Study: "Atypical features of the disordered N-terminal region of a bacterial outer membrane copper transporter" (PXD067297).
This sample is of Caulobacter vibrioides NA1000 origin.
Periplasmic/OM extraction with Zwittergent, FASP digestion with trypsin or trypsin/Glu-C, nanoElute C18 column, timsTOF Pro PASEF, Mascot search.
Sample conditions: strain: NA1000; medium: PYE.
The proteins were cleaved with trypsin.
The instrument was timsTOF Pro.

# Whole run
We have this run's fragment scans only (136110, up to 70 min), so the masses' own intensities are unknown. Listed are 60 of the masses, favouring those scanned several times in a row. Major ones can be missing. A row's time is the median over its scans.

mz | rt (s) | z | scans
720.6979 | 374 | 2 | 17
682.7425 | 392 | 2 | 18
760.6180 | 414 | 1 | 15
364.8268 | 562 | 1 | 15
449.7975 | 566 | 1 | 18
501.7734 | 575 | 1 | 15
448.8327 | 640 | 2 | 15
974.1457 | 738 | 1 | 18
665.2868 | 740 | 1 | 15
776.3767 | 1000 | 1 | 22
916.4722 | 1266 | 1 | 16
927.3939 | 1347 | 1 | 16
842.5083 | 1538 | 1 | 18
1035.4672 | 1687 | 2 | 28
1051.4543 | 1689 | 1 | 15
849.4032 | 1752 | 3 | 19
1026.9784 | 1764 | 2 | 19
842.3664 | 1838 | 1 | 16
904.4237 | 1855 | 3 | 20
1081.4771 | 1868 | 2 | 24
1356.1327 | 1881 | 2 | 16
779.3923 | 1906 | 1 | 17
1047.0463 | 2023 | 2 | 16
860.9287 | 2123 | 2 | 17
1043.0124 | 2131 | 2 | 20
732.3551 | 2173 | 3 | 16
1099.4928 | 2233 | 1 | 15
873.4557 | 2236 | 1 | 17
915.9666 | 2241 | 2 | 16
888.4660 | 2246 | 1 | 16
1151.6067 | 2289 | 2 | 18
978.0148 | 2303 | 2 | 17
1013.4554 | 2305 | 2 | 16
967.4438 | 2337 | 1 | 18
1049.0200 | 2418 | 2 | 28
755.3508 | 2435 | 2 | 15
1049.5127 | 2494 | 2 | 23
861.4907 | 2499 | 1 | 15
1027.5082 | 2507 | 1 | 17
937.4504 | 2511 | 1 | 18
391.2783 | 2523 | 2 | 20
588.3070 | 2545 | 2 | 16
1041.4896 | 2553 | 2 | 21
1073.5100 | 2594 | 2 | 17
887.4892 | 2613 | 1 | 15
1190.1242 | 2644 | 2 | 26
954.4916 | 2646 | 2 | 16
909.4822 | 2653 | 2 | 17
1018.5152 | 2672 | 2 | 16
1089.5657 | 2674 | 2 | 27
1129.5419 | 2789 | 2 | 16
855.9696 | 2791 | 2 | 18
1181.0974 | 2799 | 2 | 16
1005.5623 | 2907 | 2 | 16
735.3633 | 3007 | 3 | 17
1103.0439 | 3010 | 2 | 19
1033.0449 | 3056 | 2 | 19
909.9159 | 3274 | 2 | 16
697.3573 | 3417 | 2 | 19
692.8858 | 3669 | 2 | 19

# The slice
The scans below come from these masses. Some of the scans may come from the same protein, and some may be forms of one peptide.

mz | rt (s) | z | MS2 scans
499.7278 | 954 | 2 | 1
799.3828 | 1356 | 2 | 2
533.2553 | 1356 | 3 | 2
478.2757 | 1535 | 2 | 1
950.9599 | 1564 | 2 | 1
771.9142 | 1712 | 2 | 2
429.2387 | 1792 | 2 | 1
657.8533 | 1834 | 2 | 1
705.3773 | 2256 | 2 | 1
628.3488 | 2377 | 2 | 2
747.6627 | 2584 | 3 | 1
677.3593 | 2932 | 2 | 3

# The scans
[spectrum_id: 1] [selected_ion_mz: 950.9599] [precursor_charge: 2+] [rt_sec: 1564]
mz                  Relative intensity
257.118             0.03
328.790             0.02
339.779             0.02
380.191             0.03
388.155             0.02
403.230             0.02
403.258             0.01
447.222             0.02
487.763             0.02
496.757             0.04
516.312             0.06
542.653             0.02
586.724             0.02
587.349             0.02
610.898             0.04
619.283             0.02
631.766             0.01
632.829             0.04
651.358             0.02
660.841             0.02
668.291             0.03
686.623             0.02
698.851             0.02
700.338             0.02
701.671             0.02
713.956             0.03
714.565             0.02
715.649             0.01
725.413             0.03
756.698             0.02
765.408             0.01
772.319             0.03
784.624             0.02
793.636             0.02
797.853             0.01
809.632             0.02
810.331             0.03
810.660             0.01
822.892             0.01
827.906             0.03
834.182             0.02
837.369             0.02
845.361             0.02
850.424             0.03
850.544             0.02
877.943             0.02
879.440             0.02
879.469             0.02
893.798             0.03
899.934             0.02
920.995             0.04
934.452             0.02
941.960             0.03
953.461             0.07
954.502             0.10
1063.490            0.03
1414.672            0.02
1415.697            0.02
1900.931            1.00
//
Labelled peaks: 516.312 (y4) | 827.906 (b16++) | 941.960 (precursor-H2O++) | 772.319 (b8-NH3) | 879.469 (y8-NH3) | 587.349 (y5) | 1414.672 (y13) | 403.230 (y3) | 698.851 (y13-H2O++) | 822.892 (y15++)
Peptide call: NAAMVSQSTDATHALRVE
Conf.: highly likely, 90%

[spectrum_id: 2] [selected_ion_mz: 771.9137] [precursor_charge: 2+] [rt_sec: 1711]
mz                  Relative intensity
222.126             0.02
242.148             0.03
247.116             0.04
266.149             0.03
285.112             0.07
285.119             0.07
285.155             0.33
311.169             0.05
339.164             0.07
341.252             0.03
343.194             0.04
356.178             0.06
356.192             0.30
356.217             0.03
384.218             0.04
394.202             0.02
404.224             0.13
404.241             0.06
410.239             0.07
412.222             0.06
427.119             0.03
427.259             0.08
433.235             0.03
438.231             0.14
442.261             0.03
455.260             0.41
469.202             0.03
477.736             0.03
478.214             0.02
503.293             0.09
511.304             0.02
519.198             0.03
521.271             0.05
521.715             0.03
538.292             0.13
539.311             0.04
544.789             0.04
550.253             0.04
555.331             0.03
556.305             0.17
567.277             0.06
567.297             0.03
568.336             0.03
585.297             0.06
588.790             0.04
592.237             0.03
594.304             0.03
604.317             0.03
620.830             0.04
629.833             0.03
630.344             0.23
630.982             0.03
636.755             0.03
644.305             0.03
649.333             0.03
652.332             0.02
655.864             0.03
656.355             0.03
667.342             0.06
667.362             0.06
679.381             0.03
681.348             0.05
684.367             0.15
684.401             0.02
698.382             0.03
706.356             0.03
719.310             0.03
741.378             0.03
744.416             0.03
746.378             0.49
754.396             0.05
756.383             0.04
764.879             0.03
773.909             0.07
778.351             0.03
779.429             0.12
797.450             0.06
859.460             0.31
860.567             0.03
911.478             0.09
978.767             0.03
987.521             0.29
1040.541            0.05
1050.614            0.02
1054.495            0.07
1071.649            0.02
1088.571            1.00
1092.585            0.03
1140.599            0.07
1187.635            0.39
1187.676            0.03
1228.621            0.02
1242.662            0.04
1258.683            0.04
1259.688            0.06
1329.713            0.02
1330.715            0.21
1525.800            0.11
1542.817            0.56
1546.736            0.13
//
Labelled peaks: 1088.571 (y9) | 1542.817 (precursor) | 746.378 (y6) | 455.260 (b5) | 1187.635 (y10) | 285.155 (b3) | 859.460 (y7) | 356.192 (b4) | 987.521 (y8) | 556.305 (b6) | 684.367 (b7) | 438.231 (b5-NH3) | 404.224 (y3) | 538.292 (b6-H2O) | 503.293 (y4) | 339.164 (b4-NH3) | 797.450 (b8) | 667.342 (b7-NH3) | 1259.688 (y11 M+1) | 1040.541 (b10) | 1258.683 (y11) | 620.830 (y11-H2O++) | 544.789 (y9++) | 343.194 (int TQL) | 656.355 (y12-H2O++) | 242.148 (int QL) | 629.833 (y11++) | 1329.713 (y12)
Peptide call: VNAAVTQLDQVTQR
Conf.: almost certain, 99%

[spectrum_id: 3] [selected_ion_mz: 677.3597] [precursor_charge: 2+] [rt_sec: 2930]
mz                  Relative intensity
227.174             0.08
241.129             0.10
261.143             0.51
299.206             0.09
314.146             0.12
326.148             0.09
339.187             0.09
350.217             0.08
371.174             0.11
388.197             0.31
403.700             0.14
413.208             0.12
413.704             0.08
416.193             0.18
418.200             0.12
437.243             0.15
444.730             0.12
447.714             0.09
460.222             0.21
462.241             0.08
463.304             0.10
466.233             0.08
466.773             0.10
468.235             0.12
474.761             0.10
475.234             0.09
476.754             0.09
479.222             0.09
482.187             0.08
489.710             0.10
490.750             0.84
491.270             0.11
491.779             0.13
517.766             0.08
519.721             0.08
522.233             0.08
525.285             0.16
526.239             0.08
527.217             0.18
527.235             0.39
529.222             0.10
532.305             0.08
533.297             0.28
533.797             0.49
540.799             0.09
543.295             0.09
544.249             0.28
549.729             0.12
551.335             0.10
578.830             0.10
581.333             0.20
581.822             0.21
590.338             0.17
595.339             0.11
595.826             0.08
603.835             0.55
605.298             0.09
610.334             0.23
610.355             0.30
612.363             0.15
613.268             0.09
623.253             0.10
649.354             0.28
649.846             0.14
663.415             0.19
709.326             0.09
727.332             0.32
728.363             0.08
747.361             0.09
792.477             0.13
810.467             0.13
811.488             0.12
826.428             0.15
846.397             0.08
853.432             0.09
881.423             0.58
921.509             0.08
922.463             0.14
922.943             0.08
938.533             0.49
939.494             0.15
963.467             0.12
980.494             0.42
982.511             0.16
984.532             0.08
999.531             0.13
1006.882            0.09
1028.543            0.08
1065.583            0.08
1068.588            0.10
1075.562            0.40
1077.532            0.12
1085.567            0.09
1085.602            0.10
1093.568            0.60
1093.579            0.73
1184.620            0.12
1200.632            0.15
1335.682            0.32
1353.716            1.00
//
Labelled peaks: 1353.716 (precursor) | 490.750 (b9++) | 1093.579 (b10) | 881.423 (b8) | 603.835 (b11++) | 261.143 (y2) | 938.533 (y8) | 980.494 (b9) | 1075.562 (b10-H2O) | 727.332 (b7-NH3) | 388.197 (a4) | 610.355 (y5) | 544.249 (b5) | 527.217 (b5-NH3) | 416.193 (b4) | 810.467 (y7) | 963.467 (b9-NH3) | 241.129 (a3) | 463.304 (int LHVL) | 1085.602 (y9) | 1068.588 (y9-NH3) | 543.295 (y9++) | 613.268 (b6-H2O) | 853.432 (a8) | 1065.583 (a10) | 350.217 (int LHV) | 526.239 (b5-H2O) | 921.509 (y8-NH3)
Peptide call: GPNFQSLHVLLE
Conf.: almost certain, 99%

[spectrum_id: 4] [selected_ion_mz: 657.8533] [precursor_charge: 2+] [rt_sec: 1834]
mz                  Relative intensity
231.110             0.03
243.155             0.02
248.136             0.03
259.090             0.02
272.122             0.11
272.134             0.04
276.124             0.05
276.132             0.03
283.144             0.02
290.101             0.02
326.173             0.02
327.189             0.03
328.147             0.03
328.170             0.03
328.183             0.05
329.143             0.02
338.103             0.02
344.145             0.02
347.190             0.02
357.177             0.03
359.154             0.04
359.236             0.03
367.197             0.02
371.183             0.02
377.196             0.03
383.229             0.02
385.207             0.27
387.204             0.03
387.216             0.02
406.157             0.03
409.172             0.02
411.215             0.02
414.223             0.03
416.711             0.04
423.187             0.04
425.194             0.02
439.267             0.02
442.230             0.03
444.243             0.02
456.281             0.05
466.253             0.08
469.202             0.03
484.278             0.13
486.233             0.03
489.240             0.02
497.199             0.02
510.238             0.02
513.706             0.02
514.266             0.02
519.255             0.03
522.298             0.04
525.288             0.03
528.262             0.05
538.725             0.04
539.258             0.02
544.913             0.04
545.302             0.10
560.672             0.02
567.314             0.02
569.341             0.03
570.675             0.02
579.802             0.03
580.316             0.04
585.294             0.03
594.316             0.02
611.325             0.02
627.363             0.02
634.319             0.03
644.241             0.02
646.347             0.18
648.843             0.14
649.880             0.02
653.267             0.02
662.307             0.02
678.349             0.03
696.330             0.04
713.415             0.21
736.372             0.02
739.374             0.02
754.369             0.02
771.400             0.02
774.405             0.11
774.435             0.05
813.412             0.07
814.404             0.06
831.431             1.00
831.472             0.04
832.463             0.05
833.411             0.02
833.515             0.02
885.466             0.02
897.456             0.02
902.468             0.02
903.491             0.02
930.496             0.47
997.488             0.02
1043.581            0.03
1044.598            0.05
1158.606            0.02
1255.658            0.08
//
Labelled peaks: 831.431 (y8) | 930.496 (y9) | 385.207 (b4) | 646.347 (y6) | 648.843 (precursor-H2O++) | 484.278 (b5) | 272.122 (b3) | 774.405 (y7) | 545.302 (y5) | 813.412 (y8-H2O) | 814.404 (y8-NH3) | 456.281 (a5) | 328.183 (int VDL) | 359.154 (int TGEA) | 522.298 (y10++) | 579.802 (y11++) | 1043.581 (y10) | 359.236 (y3) | 1158.606 (y11) | 367.197 (b4-H2O)
Peptide call: GVDLVGQTGEALR
Conf.: almost certain, 99%

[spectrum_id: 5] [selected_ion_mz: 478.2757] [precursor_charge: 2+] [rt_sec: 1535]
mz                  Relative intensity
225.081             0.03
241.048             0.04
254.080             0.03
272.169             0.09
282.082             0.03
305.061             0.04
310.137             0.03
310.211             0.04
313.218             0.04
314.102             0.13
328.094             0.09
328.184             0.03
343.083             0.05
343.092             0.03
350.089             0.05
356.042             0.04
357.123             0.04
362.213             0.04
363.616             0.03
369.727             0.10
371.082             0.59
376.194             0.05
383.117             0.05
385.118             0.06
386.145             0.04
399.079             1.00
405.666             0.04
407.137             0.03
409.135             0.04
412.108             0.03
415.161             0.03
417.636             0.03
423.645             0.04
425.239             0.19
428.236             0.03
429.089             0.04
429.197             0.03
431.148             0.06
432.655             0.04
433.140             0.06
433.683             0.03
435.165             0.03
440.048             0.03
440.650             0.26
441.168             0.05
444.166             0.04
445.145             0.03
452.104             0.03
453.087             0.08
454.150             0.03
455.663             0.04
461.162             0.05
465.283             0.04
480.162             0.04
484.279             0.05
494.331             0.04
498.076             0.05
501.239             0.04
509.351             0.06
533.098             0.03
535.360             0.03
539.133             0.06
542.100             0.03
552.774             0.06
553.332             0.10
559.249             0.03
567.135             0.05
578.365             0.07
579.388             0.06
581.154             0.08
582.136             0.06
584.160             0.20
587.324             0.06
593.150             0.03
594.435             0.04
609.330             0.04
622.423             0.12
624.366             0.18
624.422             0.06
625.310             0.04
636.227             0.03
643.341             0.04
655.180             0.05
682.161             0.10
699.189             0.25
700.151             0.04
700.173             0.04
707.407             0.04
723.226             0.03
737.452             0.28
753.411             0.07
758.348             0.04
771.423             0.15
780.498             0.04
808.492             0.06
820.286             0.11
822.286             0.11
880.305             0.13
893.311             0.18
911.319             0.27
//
Labelled peaks: 737.452 (b7) | 771.423 (y7) | 622.423 (b6) | 753.411 (y7-H2O) | 808.492 (b8) | 509.351 (b5) | 780.498 (a8) | 625.310 (y6-H2O) | 313.218 (b3) | 594.435 (a6) | 643.341 (y6) | 429.197 (y4-H2O)
Peptide call: AIKPVIDAE
Conf.: more likely than not, 80%

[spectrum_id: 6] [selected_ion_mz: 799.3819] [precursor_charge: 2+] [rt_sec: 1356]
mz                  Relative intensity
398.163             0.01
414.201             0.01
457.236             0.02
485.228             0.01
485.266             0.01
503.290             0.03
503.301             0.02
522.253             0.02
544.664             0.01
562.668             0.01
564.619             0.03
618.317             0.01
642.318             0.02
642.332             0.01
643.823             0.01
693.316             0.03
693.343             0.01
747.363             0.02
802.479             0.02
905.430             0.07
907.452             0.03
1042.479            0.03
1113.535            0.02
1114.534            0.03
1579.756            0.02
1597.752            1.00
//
Labelled peaks: 1597.752 (precursor) | 905.430 (y8) | 503.290 (y4) | 1042.479 (y9) | 457.236 (a6) | 747.363 (y6) | 642.318 (y12++) | 1113.535 (y10) | 618.317 (y5) | 485.228 (b6) | 693.343 (b8)
Peptide call: AGADGIAHSAEDLSQR
Conf.: highly likely, 90%

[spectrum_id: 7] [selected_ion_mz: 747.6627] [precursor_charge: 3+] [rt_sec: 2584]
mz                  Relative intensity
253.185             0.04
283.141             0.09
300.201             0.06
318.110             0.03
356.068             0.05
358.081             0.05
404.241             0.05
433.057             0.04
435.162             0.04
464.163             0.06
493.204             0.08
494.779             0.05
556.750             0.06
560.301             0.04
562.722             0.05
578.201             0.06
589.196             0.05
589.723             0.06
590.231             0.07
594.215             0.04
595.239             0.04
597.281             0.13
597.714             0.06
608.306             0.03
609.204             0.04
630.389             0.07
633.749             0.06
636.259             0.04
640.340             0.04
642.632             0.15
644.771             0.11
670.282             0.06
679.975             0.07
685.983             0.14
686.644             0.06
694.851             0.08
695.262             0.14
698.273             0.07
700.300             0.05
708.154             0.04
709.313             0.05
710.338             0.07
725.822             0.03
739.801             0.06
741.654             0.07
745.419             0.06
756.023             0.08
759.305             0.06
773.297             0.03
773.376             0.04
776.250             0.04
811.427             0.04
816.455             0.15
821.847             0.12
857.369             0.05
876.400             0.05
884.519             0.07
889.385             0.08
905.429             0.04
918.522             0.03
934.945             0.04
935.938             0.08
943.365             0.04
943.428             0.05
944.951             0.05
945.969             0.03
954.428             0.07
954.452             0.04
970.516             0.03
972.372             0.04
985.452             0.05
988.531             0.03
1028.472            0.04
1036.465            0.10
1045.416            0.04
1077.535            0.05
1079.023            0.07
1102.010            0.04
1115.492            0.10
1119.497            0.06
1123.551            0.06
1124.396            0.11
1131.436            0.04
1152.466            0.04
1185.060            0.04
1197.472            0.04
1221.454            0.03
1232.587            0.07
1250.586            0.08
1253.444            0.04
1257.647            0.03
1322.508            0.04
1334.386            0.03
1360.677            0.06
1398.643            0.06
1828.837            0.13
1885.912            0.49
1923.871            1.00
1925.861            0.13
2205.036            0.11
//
Labelled peaks: 1923.871 (y18) | 816.455 (y7) | 821.847 (y15++) | 1124.396 (b11) | 741.654 (precursor-H2O+++) | 630.389 (y5) | 1398.643 (y13) | 745.419 (y6) | 494.779 (y9++) | 857.369 (y16++) | 1253.444 (b12) | 318.110 (b3) | 988.531 (y9) | 970.516 (y9-H2O)
Peptide call: DAMPIADEAGDEATADLLTQR with a potassium ion in place of a proton (+37.956 Da); the site is not settled
Conf.: about even, 40%

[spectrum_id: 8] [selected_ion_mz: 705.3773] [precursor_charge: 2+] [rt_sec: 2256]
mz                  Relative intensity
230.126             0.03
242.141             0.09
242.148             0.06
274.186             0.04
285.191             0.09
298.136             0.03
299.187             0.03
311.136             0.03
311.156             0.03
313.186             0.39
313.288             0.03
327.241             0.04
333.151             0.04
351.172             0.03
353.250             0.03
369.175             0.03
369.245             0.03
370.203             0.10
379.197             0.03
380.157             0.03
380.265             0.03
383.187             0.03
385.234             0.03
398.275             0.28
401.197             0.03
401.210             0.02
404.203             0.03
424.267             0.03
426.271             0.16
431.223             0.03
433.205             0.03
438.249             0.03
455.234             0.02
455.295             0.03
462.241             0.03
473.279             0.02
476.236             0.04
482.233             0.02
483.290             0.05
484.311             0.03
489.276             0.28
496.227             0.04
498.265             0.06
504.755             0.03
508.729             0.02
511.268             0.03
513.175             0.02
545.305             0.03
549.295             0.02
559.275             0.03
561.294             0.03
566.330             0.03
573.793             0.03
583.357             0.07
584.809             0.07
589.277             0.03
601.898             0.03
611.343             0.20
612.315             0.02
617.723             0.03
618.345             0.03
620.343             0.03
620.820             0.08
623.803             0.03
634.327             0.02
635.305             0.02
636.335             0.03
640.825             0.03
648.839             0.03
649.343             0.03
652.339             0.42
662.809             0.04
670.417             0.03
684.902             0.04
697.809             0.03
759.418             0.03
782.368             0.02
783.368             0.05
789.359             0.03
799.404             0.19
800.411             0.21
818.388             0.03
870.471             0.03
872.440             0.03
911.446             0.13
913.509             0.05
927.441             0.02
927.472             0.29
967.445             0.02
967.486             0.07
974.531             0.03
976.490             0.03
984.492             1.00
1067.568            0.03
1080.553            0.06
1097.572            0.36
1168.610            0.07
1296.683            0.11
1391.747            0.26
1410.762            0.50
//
Labelled peaks: 984.492 (y8) | 652.339 (y5) | 313.186 (b4) | 1097.572 (y9) | 927.472 (y7) | 489.276 (y4) | 398.275 (a5) | 611.343 (b7) | 799.404 (y6) | 426.271 (b5) | 1296.683 (y12) | 285.191 (a4) | 1168.610 (y10) | 583.357 (a7) | 584.809 (y10++) | 1080.553 (y9-NH3) | 242.148 (b3) | 483.290 (b6) | 274.186 (y2) | 455.295 (a6) | 311.136 (int FY) | 649.343 (y12++ M+1) | 648.839 (y12++) | 455.234 (y7-H2O++) | 634.327 (y5-H2O) | 635.305 (y5-NH3) | 782.368 (y6-NH3) | 967.445 (y8-NH3) | 549.295 (y9++)
Peptide call: IGAALGQFYSQVR
Conf.: almost certain, 99%

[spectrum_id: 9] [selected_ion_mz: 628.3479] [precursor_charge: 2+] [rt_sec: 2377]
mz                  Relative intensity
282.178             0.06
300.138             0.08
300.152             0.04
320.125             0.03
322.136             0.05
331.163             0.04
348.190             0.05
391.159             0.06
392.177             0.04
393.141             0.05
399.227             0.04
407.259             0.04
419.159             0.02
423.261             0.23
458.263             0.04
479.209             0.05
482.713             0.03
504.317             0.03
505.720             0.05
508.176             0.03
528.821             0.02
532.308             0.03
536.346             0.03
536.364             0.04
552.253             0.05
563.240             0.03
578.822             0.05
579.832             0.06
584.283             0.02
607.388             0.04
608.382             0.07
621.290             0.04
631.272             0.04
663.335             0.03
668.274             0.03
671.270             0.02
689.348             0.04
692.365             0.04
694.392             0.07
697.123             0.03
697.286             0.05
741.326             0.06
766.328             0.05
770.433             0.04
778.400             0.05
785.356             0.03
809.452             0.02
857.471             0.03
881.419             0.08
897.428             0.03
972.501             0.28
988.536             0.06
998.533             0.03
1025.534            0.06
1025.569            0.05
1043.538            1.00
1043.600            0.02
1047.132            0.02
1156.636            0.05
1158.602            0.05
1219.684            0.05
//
Labelled peaks: 1043.538 (y9) | 972.501 (y8) | 423.261 (y3) | 1025.534 (y9-H2O) | 348.190 (int YAL) | 1156.636 (y10) | 578.822 (y10++) | 607.388 (y5) | 399.227 (b4) | 770.433 (y6) | 536.346 (y4) | 857.471 (y7)
Peptide call: VLADSYALYLK
Conf.: almost certain, 99%

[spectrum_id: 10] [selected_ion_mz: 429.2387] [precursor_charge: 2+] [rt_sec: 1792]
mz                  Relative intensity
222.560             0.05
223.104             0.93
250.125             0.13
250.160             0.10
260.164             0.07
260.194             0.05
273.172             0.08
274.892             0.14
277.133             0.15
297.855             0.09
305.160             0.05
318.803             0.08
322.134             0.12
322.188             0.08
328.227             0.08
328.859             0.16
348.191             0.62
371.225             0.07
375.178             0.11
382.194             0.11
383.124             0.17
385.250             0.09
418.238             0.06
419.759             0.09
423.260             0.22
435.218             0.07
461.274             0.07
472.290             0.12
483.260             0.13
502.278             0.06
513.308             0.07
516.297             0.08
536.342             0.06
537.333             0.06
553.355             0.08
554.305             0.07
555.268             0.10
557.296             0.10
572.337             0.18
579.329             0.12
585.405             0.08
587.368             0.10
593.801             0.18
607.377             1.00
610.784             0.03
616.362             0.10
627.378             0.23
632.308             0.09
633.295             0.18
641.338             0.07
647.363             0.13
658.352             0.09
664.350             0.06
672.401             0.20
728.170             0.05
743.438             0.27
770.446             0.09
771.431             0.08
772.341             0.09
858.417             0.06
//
Compared with scan 9, this peptide measures about 398.22 Da lighter. The peaks in common include scan 9's y3, y4, y5 and y6.
Labelled peaks: 607.377 (y5) | 223.104 (a2) | 348.191 (int YAL) | 423.260 (y3) | 322.134 (b3) | 770.446 (y6) | 461.274 (int ALYL) | 260.164 (y4-NH3++) | 435.218 (b4) | 536.342 (y4) | 260.194 (y2)
Peptide call: SYALYLK
Conf.: almost certain, 98%

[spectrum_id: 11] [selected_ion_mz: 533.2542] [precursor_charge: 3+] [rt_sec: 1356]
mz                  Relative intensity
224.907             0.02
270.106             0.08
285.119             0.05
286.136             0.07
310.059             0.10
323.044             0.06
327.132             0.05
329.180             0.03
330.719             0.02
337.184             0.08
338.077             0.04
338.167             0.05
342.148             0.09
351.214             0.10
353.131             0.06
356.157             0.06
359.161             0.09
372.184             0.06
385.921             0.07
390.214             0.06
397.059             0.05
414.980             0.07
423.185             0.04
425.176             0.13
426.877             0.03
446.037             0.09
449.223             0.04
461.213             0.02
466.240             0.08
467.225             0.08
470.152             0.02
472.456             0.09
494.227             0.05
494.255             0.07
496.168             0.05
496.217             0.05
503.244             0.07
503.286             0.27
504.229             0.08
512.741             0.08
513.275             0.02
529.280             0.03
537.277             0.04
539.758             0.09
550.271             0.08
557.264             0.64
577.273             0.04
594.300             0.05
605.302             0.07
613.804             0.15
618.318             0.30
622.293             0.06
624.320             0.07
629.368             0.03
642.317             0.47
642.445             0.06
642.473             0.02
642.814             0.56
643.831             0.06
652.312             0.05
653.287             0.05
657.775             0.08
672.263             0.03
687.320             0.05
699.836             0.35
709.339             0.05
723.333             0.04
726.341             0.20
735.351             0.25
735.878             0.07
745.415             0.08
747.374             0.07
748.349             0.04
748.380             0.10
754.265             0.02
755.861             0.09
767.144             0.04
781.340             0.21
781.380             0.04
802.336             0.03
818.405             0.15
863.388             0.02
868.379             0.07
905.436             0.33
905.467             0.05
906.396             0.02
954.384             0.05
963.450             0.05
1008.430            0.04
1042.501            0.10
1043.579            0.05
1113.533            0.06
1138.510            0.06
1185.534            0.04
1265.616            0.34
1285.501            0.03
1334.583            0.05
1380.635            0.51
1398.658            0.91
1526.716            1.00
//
The same neutral mass as scan 6, in a different charge state and at about the same time. The peaks in common include scan 6's y4, y5, y6, y8, y9, y10 and y12++.
Labelled peaks: 1526.716 (y15) | 1398.658 (y13) | 557.264 (y10++) | 642.814 (y12++ M+1) | 1380.635 (y13-H2O) | 642.317 (y12++) | 699.836 (y13++) | 1265.616 (y12-H2O) | 905.436 (y8) | 618.318 (y5) | 503.286 (y4) | 735.351 (y14++) | 726.341 (y14-H2O++) | 613.804 (y11++) | 818.405 (y7) | 425.176 (int HSAE) | 1042.501 (y9) | 512.741 (y9-H2O++) | 467.225 (b6-H2O) | 605.302 (y11-NH3++) | 747.374 (y6) | 390.214 (y3) | 1113.533 (y10) | 338.167 (b8-H2O++) | 329.180 (int LSQ)
Peptide call: AGADGIAHSAEDLSQR
Conf.: almost certain, 99%

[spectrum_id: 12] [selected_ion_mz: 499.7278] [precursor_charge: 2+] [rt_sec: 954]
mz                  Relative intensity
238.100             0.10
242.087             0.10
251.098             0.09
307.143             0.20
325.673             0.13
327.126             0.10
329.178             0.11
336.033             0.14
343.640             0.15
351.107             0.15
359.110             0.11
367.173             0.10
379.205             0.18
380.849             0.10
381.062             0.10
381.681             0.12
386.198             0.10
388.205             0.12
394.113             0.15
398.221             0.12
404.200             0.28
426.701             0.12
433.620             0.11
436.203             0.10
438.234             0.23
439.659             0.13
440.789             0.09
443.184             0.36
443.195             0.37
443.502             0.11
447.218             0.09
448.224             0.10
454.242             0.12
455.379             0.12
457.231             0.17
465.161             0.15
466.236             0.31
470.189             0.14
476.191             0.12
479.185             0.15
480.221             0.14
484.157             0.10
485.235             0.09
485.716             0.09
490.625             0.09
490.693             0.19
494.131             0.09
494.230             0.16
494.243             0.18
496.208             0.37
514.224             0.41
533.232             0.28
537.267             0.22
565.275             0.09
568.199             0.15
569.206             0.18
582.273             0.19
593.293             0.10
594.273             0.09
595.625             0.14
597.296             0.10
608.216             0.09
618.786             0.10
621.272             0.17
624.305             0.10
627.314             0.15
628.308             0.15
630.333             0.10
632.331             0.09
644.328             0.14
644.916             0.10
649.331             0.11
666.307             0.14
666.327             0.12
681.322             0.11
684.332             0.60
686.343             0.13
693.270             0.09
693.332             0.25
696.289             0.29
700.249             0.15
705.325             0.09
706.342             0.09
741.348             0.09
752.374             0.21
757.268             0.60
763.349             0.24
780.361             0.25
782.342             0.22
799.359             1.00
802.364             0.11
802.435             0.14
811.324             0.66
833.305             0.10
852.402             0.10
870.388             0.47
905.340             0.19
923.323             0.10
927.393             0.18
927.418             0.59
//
Against scan 11, this peptide measures about 599.30 Da lighter. Moved by the same mass: that scan's y10 to 514.224 (y5 here), y13 to 799.359 (y8 here), y15 to 927.418 (y10 here).
Labelled peaks: 799.359 (y8) | 684.332 (y7) | 927.418 (y10) | 870.388 (y9) | 514.224 (y5) | 496.208 (y5-H2O) | 443.184 (y4) | 693.332 (b8) | 780.361 (b9) | 627.314 (y6) | 426.701 (y9-H2O++) | 381.681 (b9-H2O++) | 666.327 (y7-H2O) | 367.173 (int AHSA) | 485.235 (b6)
Peptide call: AGADGIAHSAE
Conf.: almost certain, 99%

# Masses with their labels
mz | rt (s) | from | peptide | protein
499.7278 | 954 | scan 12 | AGADGIAHSAE | Methyl-accepting chemotaxis protein (A0A0H3CAJ9)
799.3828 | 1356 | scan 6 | AGADGIAHSAEDLSQR | Methyl-accepting chemotaxis protein (A0A0H3CAJ9)
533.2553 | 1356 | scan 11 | AGADGIAHSAEDLSQR | Methyl-accepting chemotaxis protein (A0A0H3CAJ9)
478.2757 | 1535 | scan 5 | AIKPVIDAE (uncertain) | Methyl-accepting chemotaxis protein (A0A0H3CAJ9), if the peptide is right
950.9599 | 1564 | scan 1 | NAAMVSQSTDATHALRVE | Methyl-accepting chemotaxis protein (A0A0H3CAJ9)
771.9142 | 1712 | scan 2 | VNAAVTQLDQVTQR | Methyl-accepting chemotaxis protein (A0A0H3CAJ9)
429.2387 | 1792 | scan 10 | SYALYLK | Non-specific DNA-binding protein Dps/iron-binding ferritin-like antioxidant protein/ferroxidase (A0A0H3CBW7)
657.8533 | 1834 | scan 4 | GVDLVGQTGEALR | Methyl-accepting chemotaxis protein (A0A0H3CAJ9)
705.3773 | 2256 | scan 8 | IGAALGQFYSQVR | Methyl-accepting chemotaxis protein (A0A0H3CAJ9)
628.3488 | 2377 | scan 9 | VLADSYALYLK | Non-specific DNA-binding protein Dps/iron-binding ferritin-like antioxidant protein/ferroxidase (A0A0H3CBW7)
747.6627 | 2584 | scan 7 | DAMPIADEAGDEATADLLTQR with a potassium ion in place of a proton (+37.956 Da) (unlocalised) (only a guess) | Non-specific DNA-binding protein Dps/iron-binding ferritin-like antioxidant protein/ferroxidase (A0A0H3CBW7), if the peptide is right
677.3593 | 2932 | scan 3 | GPNFQSLHVLLE | Non-specific DNA-binding protein Dps/iron-binding ferritin-like antioxidant protein/ferroxidase (A0A0H3CBW7)

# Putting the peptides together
- Scans 1, 2, 4, 6, 8, 11 and 12: 6 peptides of Methyl-accepting chemotaxis protein (CCNA_02402, A0A0H3CAJ9). These scans cover residues 35-47, 244-259, 396-408 and 438-469 of its 514 residues. Scan 5 may belong here too.
- Scans 3, 9 and 10: 3 peptides of Non-specific DNA-binding protein Dps/iron-binding ferritin-like antioxidant protein/ferroxidase (CCNA_02966, A0A0H3CBW7). These scans cover residues 24-34 and 44-55 of its 159 residues. Scan 7 may belong here too.